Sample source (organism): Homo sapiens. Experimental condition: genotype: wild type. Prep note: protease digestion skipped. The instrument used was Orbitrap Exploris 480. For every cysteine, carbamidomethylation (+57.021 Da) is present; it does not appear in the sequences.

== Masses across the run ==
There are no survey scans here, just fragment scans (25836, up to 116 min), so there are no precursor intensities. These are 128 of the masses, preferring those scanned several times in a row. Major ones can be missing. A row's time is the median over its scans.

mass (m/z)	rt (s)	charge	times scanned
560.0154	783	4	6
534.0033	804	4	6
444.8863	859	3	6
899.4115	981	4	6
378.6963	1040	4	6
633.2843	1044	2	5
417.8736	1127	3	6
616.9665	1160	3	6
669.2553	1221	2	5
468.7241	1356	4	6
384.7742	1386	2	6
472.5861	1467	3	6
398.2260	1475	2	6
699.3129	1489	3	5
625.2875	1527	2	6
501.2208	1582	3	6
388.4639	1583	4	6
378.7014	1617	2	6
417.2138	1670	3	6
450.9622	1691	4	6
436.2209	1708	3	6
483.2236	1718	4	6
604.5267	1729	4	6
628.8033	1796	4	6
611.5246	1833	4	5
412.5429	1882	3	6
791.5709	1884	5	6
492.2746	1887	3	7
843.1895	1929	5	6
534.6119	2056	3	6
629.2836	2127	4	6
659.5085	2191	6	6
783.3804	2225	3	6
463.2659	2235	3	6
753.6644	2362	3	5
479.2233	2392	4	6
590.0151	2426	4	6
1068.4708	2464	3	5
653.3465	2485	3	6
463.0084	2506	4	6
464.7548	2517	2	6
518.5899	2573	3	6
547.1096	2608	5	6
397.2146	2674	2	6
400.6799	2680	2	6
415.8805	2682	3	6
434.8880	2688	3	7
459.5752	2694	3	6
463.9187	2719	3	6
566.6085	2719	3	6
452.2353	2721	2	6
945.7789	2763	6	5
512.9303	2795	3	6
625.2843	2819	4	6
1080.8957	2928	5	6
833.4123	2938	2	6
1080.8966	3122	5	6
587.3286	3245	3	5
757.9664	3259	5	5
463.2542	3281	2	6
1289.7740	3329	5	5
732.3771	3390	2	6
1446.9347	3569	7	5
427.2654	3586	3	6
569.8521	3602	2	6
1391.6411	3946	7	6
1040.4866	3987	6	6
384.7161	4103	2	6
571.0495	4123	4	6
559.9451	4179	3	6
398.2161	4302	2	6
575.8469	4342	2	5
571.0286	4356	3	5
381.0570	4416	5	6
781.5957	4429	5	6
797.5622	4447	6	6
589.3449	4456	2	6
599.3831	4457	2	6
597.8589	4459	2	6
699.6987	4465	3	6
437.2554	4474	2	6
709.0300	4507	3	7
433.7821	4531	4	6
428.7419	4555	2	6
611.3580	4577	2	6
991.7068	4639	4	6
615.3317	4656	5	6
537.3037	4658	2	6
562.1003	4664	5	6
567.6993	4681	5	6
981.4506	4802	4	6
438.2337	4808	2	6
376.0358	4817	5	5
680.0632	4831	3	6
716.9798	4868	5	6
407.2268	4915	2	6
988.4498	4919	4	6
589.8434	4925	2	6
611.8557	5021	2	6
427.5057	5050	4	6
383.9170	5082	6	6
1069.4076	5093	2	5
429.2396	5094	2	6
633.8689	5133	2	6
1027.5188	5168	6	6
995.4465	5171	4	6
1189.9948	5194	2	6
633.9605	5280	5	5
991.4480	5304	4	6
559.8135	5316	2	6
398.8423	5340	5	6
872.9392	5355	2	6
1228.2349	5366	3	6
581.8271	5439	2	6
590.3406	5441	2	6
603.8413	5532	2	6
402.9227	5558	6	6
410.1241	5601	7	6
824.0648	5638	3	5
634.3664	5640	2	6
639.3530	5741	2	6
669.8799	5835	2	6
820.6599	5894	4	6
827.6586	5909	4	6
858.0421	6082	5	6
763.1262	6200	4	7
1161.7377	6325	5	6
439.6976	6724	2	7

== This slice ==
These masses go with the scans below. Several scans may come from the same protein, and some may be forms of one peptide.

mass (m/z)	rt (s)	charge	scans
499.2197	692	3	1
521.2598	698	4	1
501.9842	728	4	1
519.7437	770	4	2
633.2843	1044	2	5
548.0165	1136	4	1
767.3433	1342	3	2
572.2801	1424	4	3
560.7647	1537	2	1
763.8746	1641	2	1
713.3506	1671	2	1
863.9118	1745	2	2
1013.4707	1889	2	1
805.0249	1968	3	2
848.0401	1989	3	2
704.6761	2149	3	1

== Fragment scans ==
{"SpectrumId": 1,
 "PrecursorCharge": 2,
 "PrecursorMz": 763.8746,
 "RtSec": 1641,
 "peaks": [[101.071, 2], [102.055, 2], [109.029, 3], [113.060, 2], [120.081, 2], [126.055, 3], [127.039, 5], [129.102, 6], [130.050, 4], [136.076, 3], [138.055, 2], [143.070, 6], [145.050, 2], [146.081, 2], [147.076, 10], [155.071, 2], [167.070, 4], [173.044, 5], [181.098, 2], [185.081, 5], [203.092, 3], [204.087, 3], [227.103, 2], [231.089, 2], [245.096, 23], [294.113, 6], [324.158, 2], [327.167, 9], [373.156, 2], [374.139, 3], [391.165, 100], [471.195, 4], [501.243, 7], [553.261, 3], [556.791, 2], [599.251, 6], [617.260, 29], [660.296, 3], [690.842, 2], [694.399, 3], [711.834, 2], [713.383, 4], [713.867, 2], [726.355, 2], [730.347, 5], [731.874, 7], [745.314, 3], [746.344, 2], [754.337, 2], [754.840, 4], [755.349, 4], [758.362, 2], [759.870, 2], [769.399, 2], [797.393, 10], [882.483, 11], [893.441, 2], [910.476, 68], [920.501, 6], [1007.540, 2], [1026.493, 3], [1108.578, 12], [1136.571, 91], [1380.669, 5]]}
Top candidate: TDGARPQALPEPM[+15.9949]Q - secure
Marked peaks:
y1: 147.076
y2: 294.113
y3: 391.165
y5: 617.260
y6: 730.347
y9: 1026.493
b5: 501.243
b7: 726.355
b8: 797.393
b9: 910.476
b10: 1007.540
b11: 1136.571
b13: 1380.669
b13++: 690.842
y1-NH3: 130.050
y3-CH4SO: 327.167
y3-H2O: 373.156
y3-NH3: 374.139
y5-CH4SO: 553.261
y5-H2O: 599.251
b9-NH3: 893.441
a8: 769.399
a9: 882.483
a11: 1108.578
parent-CH4SO++: 731.874
parent-NH3++: 755.349
int. PE: 227.103
int. PM[+15.9949]: 245.096
int. PEP: 324.158
int. PEPM[+15.9949]: 471.195
Imm-Q: 101.071
Imm-E: 102.055

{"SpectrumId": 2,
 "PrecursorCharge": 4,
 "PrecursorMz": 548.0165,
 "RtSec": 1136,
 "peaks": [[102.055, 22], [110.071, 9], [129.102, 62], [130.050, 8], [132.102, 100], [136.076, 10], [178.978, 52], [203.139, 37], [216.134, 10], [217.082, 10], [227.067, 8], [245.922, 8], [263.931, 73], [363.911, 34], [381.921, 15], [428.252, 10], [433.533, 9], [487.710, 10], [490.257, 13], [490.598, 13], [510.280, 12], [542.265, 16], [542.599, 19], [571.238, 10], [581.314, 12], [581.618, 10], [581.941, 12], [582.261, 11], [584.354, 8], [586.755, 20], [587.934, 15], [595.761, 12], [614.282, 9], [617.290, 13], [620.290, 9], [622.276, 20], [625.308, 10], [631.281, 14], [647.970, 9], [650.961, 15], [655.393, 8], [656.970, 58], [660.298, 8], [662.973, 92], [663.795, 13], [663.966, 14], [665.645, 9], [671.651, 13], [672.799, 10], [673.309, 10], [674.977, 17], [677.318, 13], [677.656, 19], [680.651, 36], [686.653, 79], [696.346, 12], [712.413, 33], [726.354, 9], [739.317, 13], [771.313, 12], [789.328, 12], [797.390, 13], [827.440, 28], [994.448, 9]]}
Top candidate: EDSKEAEKSGEATDGARPQAL - secure
Marked peaks:
y1: 132.102
y2: 203.139
y4: 428.252
y5: 584.354
y6: 655.393
y7: 712.413
y8: 827.440
b7: 789.328
b11++: 595.761
b12++: 631.281
b14++: 739.317
b17+++: 587.934
b18+++: 620.290
b19+++: 662.973
b20+++: 686.653
b2-H2O: 227.067
b5-H2O: 571.238
b7-H2O: 771.313
b11-H2O++: 586.755
b12-H2O++: 622.276
b13-H2O++: 672.799
a1: 102.055
a2: 217.082
int. SK: 216.134

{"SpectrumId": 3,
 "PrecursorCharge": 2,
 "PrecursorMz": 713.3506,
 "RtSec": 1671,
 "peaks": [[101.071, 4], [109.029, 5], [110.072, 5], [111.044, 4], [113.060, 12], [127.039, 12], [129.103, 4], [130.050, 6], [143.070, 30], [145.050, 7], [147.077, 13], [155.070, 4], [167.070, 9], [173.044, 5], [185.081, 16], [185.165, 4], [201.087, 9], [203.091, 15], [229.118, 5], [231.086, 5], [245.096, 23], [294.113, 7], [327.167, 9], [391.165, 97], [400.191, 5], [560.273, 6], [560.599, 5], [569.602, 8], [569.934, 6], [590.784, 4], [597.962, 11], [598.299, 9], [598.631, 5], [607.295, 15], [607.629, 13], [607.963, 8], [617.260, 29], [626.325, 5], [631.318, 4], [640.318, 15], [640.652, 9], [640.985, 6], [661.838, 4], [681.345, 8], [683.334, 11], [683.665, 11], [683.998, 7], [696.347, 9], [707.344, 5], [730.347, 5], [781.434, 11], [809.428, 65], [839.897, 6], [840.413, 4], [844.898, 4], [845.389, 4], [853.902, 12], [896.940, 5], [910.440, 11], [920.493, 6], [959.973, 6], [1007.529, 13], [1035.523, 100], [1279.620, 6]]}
Relative to scan 1, the neutral mass is about 101.05 Da lighter. The peaks in common include scan 1's y1, y2, y3, y5 and y6. Moved by the same mass: scan 1's b5 to 400.191 (b4 here), b8 to 696.347 (b7 here), b9 to 809.428 (b8 here), b11 to 1035.523 (b10 here), b13 to 1279.620 (b12 here).
Top candidate: DGARPQALPEPM[+15.9949]Q - probable
Marked peaks:
y1: 147.077
y2: 294.113
y3: 391.165
y5: 617.260
y6: 730.347
b4: 400.191
b7: 696.347
b8: 809.428
b10: 1035.523
b12: 1279.620
y1-NH3: 130.050
y3-CH4SO: 327.167
b6-H2O: 607.295
a8: 781.434
a10: 1007.529
parent-CH4SO++: 681.345
int. PM[+15.9949]: 245.096
Imm-Q: 101.071

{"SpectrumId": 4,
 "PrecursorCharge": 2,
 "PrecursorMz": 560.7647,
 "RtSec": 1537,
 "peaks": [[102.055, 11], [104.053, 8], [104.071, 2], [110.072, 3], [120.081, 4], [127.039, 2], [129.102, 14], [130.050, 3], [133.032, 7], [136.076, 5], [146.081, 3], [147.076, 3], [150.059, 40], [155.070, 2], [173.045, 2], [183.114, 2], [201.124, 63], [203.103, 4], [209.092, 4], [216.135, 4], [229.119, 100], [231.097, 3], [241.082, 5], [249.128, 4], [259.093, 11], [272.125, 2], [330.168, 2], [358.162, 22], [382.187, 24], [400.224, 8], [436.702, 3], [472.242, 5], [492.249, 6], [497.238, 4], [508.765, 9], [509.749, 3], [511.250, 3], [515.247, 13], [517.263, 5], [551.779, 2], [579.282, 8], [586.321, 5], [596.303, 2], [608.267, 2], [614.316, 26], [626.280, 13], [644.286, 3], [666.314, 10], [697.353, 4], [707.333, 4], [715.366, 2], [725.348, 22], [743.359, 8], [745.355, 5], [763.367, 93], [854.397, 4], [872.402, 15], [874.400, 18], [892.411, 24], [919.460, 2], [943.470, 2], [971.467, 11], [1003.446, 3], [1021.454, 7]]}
Top candidate: VEEPSSKDVM - secure
Marked peaks:
y1: 150.059
y2: 249.128
y4: 492.249
y5: 579.282
y6: 666.314
y7: 763.367
y7++: 382.187
y8: 892.411
y9: 1021.454
b2: 229.119
b3: 358.162
b8: 872.402
b8++: 436.702
b9: 971.467
y7-H2O: 745.355
y8-H2O: 874.400
y9-H2O: 1003.446
b8-H2O: 854.397
a2: 201.124
a3: 330.168
a9: 943.470
int. SK: 216.135
int. EE-CO: 231.097
int. EE-H2O: 241.082
int. EE: 259.093
int. PSS: 272.125
int. PSSKD: 515.247
int. PSSKDV: 614.316
Imm-E: 102.055
Imm-M: 104.053

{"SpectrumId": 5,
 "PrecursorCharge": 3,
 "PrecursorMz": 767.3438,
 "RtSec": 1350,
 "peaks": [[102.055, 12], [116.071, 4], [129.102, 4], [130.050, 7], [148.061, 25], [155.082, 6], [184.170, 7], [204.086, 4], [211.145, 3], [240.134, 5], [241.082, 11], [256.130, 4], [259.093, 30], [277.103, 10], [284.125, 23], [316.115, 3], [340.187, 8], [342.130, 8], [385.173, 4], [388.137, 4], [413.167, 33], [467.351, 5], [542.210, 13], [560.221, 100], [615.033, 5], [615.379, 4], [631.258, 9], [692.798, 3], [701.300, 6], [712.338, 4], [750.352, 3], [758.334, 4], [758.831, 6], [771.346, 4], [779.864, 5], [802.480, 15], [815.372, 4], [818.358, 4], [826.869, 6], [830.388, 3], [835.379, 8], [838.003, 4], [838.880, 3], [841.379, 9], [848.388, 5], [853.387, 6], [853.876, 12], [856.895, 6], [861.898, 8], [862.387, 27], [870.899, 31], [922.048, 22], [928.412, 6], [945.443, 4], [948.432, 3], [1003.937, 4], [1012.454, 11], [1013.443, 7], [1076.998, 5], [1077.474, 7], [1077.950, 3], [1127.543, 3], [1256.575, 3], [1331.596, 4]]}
Top candidate: LPEPM[+15.9949]QESKAEGNNQAPGEEE - secure
Marked peaks:
y1: 148.061
y2: 277.103
y5: 560.221
y6: 631.258
b2: 211.145
b3: 340.187
b6: 712.338
b7: 841.379
b8: 928.412
b10: 1127.543
b11: 1256.575
b14++: 771.346
b15++: 835.379
b16++: 870.899
b19++: 1012.454
y1-H2O: 130.050
y2-H2O: 259.093
y3-H2O: 388.137
y5-H2O: 542.210
b15-NH3++: 826.869
b16-H2O++: 861.898
b16-NH3++: 862.387
b19-NH3++: 1003.937
int. PG: 155.082
int. PGE: 284.125
int. GEE: 316.115
int. PGEE: 413.167
Imm-E: 102.055

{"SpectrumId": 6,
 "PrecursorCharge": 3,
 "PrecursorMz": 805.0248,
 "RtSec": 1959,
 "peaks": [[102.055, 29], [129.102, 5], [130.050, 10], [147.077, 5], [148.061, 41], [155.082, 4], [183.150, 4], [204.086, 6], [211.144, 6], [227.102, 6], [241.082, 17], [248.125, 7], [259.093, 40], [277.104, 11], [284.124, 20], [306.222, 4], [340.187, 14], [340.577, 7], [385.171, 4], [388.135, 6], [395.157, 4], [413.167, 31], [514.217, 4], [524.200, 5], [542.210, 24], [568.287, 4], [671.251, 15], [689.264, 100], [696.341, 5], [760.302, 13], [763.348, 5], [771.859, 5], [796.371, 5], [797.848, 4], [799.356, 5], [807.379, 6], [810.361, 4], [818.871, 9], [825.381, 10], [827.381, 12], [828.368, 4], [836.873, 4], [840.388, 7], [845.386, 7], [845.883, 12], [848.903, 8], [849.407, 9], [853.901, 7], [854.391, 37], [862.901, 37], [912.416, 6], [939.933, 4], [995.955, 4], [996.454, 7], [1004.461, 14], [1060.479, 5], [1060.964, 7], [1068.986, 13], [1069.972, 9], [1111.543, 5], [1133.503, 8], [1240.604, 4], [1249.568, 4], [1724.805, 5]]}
Against scan 5, the neutral mass is about 113.04 Da heavier. Recurring here: that scan's b2, b3, y1 and y2. Moved by the same mass, divided by the ion's charge: scan 5's b6 to 825.381 (b7 here), b19++ to 1068.986 (b20++ here).
Top candidate: LPEPMQESKAEGNNQAPGEEEE - secure
Marked peaks:
y1: 148.061
y2: 277.104
y6: 689.264
y7: 760.302
b2: 211.144
b3: 340.187
b5: 568.287
b6: 696.341
b7: 825.381
b8: 912.416
b10: 1111.543
b14++: 763.348
b15++: 827.381
b16: 1724.805
b16++: 862.901
b18++: 939.933
b19++: 1004.461
b20++: 1068.986
b21++: 1133.503
y1-H2O: 130.050
y2-H2O: 259.093
y3-H2O: 388.135
y6-H2O: 671.251
b7-H2O: 807.379
b15-NH3++: 818.871
b16-H2O++: 853.901
b16-NH3++: 854.391
b19-NH3++: 995.955
a2: 183.150
int. PG: 155.082
int. PE: 227.102
int. PGE: 284.124
int. PGEE: 413.167
int. PGEEE: 542.210
Imm-E: 102.055
b19-NH3++ isotope: 996.454

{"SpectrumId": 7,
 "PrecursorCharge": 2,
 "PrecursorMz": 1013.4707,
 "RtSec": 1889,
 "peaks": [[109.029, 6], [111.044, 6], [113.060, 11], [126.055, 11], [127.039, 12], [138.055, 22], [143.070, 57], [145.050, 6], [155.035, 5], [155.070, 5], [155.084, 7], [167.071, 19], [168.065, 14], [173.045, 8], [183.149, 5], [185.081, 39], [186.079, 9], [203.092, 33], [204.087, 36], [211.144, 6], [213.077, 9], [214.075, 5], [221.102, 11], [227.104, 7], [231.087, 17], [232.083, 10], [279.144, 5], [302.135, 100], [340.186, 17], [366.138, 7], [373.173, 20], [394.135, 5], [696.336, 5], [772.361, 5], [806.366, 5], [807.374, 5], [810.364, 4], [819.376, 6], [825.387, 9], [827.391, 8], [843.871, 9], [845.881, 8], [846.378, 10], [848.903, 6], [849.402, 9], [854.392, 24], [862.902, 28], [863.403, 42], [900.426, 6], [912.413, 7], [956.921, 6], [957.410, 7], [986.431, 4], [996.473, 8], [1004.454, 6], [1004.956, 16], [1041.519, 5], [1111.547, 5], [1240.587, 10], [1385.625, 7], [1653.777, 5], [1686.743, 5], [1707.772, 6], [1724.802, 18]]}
Against scan 6, this peptide measures about 387.13 Da lighter. The peaks in common include scan 6's b3, b6, b7, b8, b10, b15++, b16 and b16++. Moved by the same mass: scan 6's y6 to 302.135 (y3 here), y7 to 373.173 (y4 here).
Top candidate: LPEPMQESKAEGNNQAPGE - secure
Marked peaks:
y3: 302.135
y4: 373.173
y10: 986.431
y16: 1686.743
y16++: 843.871
y18++: 956.921
b2: 211.144
b3: 340.186
b6: 696.336
b7: 825.387
b8: 912.413
b10: 1111.547
b11: 1240.587
b15: 1653.777
b15++: 827.391
b16: 1724.802
b16++: 862.902
b7-H2O: 807.374
b16-NH3: 1707.772
b16-NH3++: 854.392
a2: 183.149
parent-H2O++: 1004.454
parent-NH3++: 1004.956
b16++ isotope: 863.403

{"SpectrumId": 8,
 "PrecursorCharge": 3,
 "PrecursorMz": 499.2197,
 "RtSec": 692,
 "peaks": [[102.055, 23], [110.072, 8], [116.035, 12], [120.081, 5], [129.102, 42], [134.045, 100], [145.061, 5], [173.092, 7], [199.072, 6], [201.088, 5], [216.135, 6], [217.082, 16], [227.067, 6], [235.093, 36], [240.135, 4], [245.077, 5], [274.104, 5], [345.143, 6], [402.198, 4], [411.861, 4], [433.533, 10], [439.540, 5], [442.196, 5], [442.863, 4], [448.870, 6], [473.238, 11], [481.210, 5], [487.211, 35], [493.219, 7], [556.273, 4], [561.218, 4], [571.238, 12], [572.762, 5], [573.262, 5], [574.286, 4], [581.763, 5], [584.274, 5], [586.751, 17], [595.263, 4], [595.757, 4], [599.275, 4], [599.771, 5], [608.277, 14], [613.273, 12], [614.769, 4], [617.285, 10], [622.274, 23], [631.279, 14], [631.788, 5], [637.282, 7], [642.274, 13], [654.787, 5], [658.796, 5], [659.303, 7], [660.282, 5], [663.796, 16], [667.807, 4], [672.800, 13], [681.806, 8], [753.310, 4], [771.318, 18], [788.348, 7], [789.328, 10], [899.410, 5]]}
Relative to scan 2, this peptide measures about 693.40 Da lighter. The peaks in common include scan 2's b7, b11++ and b12++. Moved by the same mass: that scan's y8 to 134.045 (y1 here).
Top candidate: EDSKEAEKSGEATD - probable
Marked peaks:
y1: 134.045
y2: 235.093
b2: 245.077
b6: 660.282
b7: 789.328
b11++: 595.757
b12++: 631.279
b13++: 681.806
y1-H2O: 116.035
y6-H2O: 561.218
y12-H2O++: 617.285
b2-H2O: 227.067
b4-H2O: 442.196
b5-H2O: 571.238
b6-H2O: 642.274
b7-H2O: 771.318
b8-H2O: 899.410
b11-H2O++: 586.751
b12-H2O++: 622.274
b13-H2O++: 672.800
a1: 102.055
a2: 217.082
parent-H2O+++: 493.219
int. SG: 145.061
int. AT: 173.092
int. EA: 201.088
int. SK: 216.135
int. SGE: 274.104
int. SGEA: 345.143
int. EKSG: 402.198

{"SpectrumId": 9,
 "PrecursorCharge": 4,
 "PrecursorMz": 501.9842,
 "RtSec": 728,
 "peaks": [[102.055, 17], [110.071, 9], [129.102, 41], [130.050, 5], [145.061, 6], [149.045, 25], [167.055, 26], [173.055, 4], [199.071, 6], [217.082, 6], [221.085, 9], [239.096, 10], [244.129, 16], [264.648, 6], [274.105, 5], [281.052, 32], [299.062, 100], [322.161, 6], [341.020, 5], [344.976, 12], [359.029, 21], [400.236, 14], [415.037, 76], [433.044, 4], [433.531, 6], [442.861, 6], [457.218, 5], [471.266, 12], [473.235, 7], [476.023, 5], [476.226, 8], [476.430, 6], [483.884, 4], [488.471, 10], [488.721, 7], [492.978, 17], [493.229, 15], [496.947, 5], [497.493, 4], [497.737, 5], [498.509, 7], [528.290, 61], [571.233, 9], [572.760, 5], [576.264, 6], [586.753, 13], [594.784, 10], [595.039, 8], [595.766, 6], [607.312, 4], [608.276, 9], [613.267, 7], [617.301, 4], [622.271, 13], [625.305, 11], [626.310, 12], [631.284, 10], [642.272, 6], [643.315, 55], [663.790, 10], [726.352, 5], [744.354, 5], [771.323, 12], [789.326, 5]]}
Compared with scan 2, the neutral mass is about 184.13 Da lighter. Shared peaks include scan 2's b7, b11++ and b12++. Moved by the same mass: that scan's y4 to 244.129 (y2 here), y6 to 471.266 (y4 here), y7 to 528.290 (y5 here), y8 to 643.315 (y6 here).
Top candidate: EDSKEAEKSGEATDGARPQ - probable
Marked peaks:
y2: 244.129
y3: 400.236
y4: 471.266
y5: 528.290
y5++: 264.648
y6: 643.315
y6++: 322.161
y7: 744.354
b7: 789.326
b11++: 595.766
b12++: 631.284
y1-NH3: 130.050
y6-H2O: 625.305
y7-H2O: 726.352
b5-H2O: 571.233
b6-H2O: 642.272
b7-H2O: 771.323
b11-H2O++: 586.753
b12-H2O++: 622.271
a1: 102.055
a2: 217.082
int. SGE: 274.105

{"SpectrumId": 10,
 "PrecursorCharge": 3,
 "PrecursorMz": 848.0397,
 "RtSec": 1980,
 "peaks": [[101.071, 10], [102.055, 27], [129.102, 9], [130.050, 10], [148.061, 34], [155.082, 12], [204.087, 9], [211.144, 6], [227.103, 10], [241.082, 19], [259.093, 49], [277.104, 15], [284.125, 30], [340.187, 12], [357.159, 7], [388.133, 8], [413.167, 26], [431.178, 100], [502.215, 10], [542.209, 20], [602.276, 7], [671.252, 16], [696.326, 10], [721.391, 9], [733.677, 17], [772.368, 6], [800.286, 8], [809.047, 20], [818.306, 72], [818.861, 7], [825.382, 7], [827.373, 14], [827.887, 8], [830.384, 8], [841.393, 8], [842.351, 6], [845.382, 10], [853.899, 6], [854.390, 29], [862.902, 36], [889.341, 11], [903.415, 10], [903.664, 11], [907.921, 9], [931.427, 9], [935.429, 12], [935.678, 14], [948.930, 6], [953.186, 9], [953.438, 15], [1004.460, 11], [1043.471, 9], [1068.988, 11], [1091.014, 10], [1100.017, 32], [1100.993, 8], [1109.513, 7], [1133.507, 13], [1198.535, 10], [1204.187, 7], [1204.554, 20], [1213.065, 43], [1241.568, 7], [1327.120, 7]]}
Against scan 6, the neutral mass is about 129.04 Da heavier. Recurring here: scan 6's b3, b7, b16++, b19++, b20++, b21++, y1 and y2. Shifted by that mass: that scan's y6 to 818.306 (y7 here), y7 to 889.341 (y8 here).
Top candidate: LPEPMQESKAEGNNQAPGEEEEE - probable
Marked peaks:
y1: 148.061
y2: 277.104
y7: 818.306
y8: 889.341
b2: 211.144
b3: 340.187
b7: 825.382
b16++: 862.902
b19++: 1004.460
b20++: 1068.988
b21++: 1133.507
y1-H2O: 130.050
y2-H2O: 259.093
y3-H2O: 388.133
b15-NH3++: 818.861
b16-H2O++: 853.899
b16-NH3++: 854.390
b18-NH3++: 931.427
int. PGE: 284.125
int. PMQ: 357.159
int. PGEE: 413.167
int. PGEEE: 542.209
int. PGEEEE: 671.252
Imm-Q: 101.071
Imm-E: 102.055

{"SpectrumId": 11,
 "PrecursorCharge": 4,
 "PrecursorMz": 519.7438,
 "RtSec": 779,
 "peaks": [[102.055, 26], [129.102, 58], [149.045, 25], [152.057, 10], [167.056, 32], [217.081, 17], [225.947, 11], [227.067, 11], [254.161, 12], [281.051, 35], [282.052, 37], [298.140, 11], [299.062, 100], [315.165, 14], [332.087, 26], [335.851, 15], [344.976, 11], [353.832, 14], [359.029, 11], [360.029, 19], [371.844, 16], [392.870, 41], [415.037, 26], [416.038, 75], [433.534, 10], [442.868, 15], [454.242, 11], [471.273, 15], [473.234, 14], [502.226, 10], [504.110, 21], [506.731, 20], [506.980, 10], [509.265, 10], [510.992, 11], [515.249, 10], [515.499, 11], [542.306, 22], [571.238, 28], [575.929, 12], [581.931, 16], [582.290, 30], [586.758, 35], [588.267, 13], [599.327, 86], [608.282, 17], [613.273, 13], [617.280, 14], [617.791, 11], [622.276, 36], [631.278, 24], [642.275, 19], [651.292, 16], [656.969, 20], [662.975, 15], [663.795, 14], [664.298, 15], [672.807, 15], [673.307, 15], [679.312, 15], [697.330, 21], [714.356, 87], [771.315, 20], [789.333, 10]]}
Compared with scan 9, this peptide measures about 71.04 Da heavier. Shared peaks include scan 9's b7 and b12++. Moved by the same mass: scan 9's y2 to 315.165 (y3 here), y3 to 471.273 (y4 here), y4 to 542.306 (y5 here), y5 to 599.327 (y6 here), y6 to 714.356 (y7 here).
Top candidate: EDSKEAEKSGEATDGARPQA - probable
Marked peaks:
y3: 315.165
y4: 471.273
y5: 542.306
y6: 599.327
y7: 714.356
y17+++: 582.290
b7: 789.333
b12++: 631.278
b19+++: 662.975
y3-NH3: 298.140
y4-NH3: 454.242
y7-NH3: 697.330
b2-H2O: 227.067
b5-H2O: 571.238
b6-H2O: 642.275
b7-H2O: 771.315
b11-H2O++: 586.758
b12-H2O++: 622.276
b13-H2O++: 672.807
a1: 102.055
a2: 217.081
parent-H2O++++: 515.249
parent-H2O++++ isotope: 515.499
b13-H2O++ isotope: 673.307

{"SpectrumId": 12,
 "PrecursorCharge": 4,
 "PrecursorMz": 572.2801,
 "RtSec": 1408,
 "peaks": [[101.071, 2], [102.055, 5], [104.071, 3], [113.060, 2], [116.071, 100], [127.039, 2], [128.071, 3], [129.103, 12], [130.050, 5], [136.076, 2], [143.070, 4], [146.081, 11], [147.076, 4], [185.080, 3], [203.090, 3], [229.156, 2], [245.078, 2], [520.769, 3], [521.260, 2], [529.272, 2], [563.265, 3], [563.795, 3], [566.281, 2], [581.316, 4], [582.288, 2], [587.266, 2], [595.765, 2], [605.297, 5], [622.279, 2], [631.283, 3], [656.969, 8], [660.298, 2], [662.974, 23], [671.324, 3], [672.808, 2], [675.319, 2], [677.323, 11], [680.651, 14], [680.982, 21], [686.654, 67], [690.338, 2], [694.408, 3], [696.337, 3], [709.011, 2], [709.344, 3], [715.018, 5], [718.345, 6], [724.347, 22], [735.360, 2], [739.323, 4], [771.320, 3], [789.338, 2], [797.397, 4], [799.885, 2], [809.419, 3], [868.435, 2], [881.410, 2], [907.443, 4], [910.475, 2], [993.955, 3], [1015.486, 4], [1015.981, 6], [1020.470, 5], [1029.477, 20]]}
Against scan 2, the neutral mass is about 97.05 Da heavier. Recurring here: that scan's b11++, b12++, b14++, b19+++ and b20+++. Shifted by that mass: scan 2's y1 to 229.156 (y2 here).
Top candidate: EDSKEAEKSGEATDGARPQALP - probable
Marked peaks:
y1: 116.071
y2: 229.156
b2: 245.078
b11++: 595.765
b12++: 631.283
b14++: 739.323
b17++: 881.410
b19++: 993.955
b19+++: 662.974
b20++: 1029.477
b20+++: 686.654
b21+++: 724.347
b7-H2O: 771.320
b12-H2O++: 622.279
b13-H2O++: 672.808
b20-H2O++: 1020.470
a1: 102.055
Imm-Q: 101.071

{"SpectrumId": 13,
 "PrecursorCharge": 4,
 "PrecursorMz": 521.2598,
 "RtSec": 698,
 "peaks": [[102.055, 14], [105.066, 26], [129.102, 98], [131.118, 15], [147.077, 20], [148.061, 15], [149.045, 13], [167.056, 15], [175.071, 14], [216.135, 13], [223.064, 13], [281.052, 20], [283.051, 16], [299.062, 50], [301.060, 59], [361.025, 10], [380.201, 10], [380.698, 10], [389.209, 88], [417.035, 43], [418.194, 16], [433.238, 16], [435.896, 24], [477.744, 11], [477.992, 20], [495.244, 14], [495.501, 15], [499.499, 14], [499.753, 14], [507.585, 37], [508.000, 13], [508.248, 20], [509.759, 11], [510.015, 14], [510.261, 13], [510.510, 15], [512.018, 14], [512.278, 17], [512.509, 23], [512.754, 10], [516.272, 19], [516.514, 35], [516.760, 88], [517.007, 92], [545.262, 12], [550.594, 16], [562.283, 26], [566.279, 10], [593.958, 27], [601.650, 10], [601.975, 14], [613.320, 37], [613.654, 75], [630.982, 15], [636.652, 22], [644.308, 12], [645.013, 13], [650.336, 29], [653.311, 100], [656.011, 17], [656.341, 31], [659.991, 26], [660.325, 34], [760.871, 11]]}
Top candidate: SSKDVMEKREDSKEAEKS-[-0.9840] - probable
Marked peaks:
y1: 105.066
y4: 433.238
y5: 562.283
y7++: 389.209
y11+++: 435.896
y15+++: 593.958
y16+++: 636.652
y16++++: 477.744
y17++++: 499.499
b2: 175.071
b4: 418.194
b11++: 653.311
b13++: 760.871
b13+++: 507.585
b14+++: 550.594
b17+++: 659.991
y2-NH3: 216.135
y5-NH3: 545.262
y7-H2O++: 380.201
y7-NH3++: 380.698
b11-H2O++: 644.308
a2: 147.077
parent-H2O++++: 516.760
parent-NH3++++: 517.007
Imm-E: 102.055
y16++++ isotope: 477.992
y17++++ isotope: 499.753
b17+++ isotope: 660.325

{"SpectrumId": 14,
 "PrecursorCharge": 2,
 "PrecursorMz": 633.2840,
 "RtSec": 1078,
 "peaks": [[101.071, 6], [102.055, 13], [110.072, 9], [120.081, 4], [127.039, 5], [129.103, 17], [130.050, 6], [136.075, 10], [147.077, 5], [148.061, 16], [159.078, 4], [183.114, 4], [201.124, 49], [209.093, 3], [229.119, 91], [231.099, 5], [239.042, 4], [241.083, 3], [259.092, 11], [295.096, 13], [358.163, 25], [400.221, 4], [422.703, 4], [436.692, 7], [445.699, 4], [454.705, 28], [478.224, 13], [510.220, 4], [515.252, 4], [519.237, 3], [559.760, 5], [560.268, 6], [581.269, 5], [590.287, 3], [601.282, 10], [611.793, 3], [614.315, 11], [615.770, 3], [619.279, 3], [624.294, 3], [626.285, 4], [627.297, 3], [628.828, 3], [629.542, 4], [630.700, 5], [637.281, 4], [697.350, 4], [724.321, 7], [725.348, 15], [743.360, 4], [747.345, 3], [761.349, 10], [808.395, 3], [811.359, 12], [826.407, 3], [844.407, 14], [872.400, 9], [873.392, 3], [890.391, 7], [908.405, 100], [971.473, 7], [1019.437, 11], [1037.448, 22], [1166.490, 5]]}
Relative to scan 4, the neutral mass is about 145.04 Da heavier. Recurring here: scan 4's b2, b3, b8 and b9. Shifted by that mass: scan 4's y1 to 295.096 (y2 here), y4 to 637.281 (y5 here), y5 to 724.321 (y6 here), y6 to 811.359 (y7 here), y7 to 908.405 (y8 here).
Top candidate: VEEPSSKDVM[+15.9949]E - secure
Marked peaks:
y1: 148.061
y2: 295.096
y5: 637.281
y6: 724.321
y7: 811.359
y8: 908.405
y8++: 454.705
y9: 1037.448
y9++: 519.237
y10: 1166.490
b2: 229.119
b3: 358.163
b8: 872.400
b9: 971.473
b10++: 559.760
y1-H2O: 130.050
y2-CH4SO: 231.099
y5-H2O: 619.279
y8-H2O: 890.391
y8-H2O++: 445.699
y9-H2O: 1019.437
y9-H2O++: 510.220
a2: 201.124
a8: 844.407
parent-CH4SO++: 601.282
int. EE-H2O: 241.083
int. EE: 259.092
int. PSSK: 400.221
int. PSSKDV: 614.315
Imm-E: 102.055

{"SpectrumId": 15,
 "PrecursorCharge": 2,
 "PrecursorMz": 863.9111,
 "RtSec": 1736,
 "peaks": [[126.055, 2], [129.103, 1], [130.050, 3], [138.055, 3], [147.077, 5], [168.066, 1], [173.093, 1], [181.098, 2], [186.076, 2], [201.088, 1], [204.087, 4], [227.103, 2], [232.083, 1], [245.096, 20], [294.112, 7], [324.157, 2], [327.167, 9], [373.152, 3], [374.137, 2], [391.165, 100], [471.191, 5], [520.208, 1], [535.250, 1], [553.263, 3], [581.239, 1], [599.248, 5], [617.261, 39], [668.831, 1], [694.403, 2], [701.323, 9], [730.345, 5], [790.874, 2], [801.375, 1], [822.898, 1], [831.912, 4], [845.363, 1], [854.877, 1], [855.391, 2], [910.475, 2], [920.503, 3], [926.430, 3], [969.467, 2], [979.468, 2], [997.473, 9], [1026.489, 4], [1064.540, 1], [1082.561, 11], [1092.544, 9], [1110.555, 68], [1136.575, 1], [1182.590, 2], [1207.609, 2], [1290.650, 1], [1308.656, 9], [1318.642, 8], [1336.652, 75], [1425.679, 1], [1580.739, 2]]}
Compared with scan 1, this peptide measures about 200.07 Da heavier. Recurring here: scan 1's y1, y2, y3, y5, y6 and y9. Shifted by that mass: scan 1's b5 to 701.323 (b7 here), b7 to 926.430 (b9 here), b8 to 997.473 (b10 here), b9 to 1110.555 (b11 here), b10 to 1207.609 (b12 here).
Top candidate: EATDGARPQALPEPM[+15.9949]Q - secure
Marked peaks:
y1: 147.077
y2: 294.112
y3: 391.165
y4: 520.208
y5: 617.261
y6: 730.345
y7: 801.375
y9: 1026.489
y10: 1182.590
y13: 1425.679
b2: 201.088
b7: 701.323
b9: 926.430
b10: 997.473
b11: 1110.555
b12: 1207.609
b13: 1336.652
b13++: 668.831
b15: 1580.739
b15++: 790.874
y1-NH3: 130.050
y3-CH4SO: 327.167
y3-H2O: 373.152
y3-NH3: 374.137
y5-CH4SO: 553.263
y5-H2O: 599.248
b10-H2O: 979.468
b11-H2O: 1092.544
b13-H2O: 1318.642
a2: 173.093
a11: 1082.561
a13: 1308.656
parent-CH4SO++: 831.912
parent-NH3++: 855.391
int. PE: 227.103
int. PM[+15.9949]: 245.096
int. PEP: 324.157
int. PEPM[+15.9949]: 471.191

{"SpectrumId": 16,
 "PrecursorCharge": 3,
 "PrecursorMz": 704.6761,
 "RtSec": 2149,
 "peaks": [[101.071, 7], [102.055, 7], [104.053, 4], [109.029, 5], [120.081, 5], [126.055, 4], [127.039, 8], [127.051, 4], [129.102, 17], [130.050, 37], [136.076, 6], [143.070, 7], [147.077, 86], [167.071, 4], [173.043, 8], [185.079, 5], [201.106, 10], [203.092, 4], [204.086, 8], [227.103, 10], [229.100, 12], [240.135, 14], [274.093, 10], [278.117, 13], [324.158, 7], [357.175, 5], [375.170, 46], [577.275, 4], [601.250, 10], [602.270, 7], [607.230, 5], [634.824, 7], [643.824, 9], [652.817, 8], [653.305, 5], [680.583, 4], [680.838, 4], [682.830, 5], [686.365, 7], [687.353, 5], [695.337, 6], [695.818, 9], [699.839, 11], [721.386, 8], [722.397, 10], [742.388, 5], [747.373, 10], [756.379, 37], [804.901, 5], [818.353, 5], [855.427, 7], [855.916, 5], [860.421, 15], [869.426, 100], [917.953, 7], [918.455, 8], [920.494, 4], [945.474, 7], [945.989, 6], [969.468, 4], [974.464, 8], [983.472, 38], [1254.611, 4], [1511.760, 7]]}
Top candidate: EKSGEATDGARPQALPEPMQ - probable
Marked peaks:
y1: 147.077
y2: 278.117
y3: 375.170
y16++: 855.916
b8: 818.353
b14++: 699.839
b15: 1511.760
b15++: 756.379
b16++: 804.901
b17++: 869.426
b18++: 917.953
b19++: 983.472
y1-NH3: 130.050
b2-H2O: 240.135
b15-H2O++: 747.373
b17-H2O++: 860.421
b19-H2O++: 974.464
a1: 102.055
int. PM-CO: 201.106
int. PE: 227.103
int. PM: 229.100
int. PEP: 324.158
Imm-Q: 101.071
Imm-M: 104.053
b18++ isotope: 918.455

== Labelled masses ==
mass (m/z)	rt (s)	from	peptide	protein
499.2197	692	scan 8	EDSKEAEKSGEATD	CHGA
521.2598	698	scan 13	SSKDVMEKREDSKEAEKS-[-0.9840]	CHGA
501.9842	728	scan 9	EDSKEAEKSGEATDGARPQ	CHGA
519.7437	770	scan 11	EDSKEAEKSGEATDGARPQA	CHGA
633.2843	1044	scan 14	VEEPSSKDVM[+15.9949]E	CHGA
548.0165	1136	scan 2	EDSKEAEKSGEATDGARPQAL	CHGA
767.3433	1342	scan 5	LPEPM[+15.9949]QESKAEGNNQAPGEEE	CHGA
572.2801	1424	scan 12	EDSKEAEKSGEATDGARPQALP	CHGA
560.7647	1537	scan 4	VEEPSSKDVM	CHGA
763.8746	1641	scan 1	TDGARPQALPEPM[+15.9949]Q	CHGA
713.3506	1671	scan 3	DGARPQALPEPM[+15.9949]Q	CHGA
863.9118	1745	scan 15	EATDGARPQALPEPM[+15.9949]Q	CHGA
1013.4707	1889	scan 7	LPEPMQESKAEGNNQAPGE	CHGA
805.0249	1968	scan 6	LPEPMQESKAEGNNQAPGEEEE	CHGA
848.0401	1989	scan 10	LPEPMQESKAEGNNQAPGEEEEE	CHGA
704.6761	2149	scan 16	EKSGEATDGARPQALPEPMQ	CHGA

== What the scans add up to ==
- Scans 1, 2, 3, 4, 5, 6, 7, 8, 9, 10, 11, 12, 13, 14, 15 and 16: 16 peptides of Chromogranin-A (CHGA, P10645). These scans cover residues 121-176 of its 457 residues.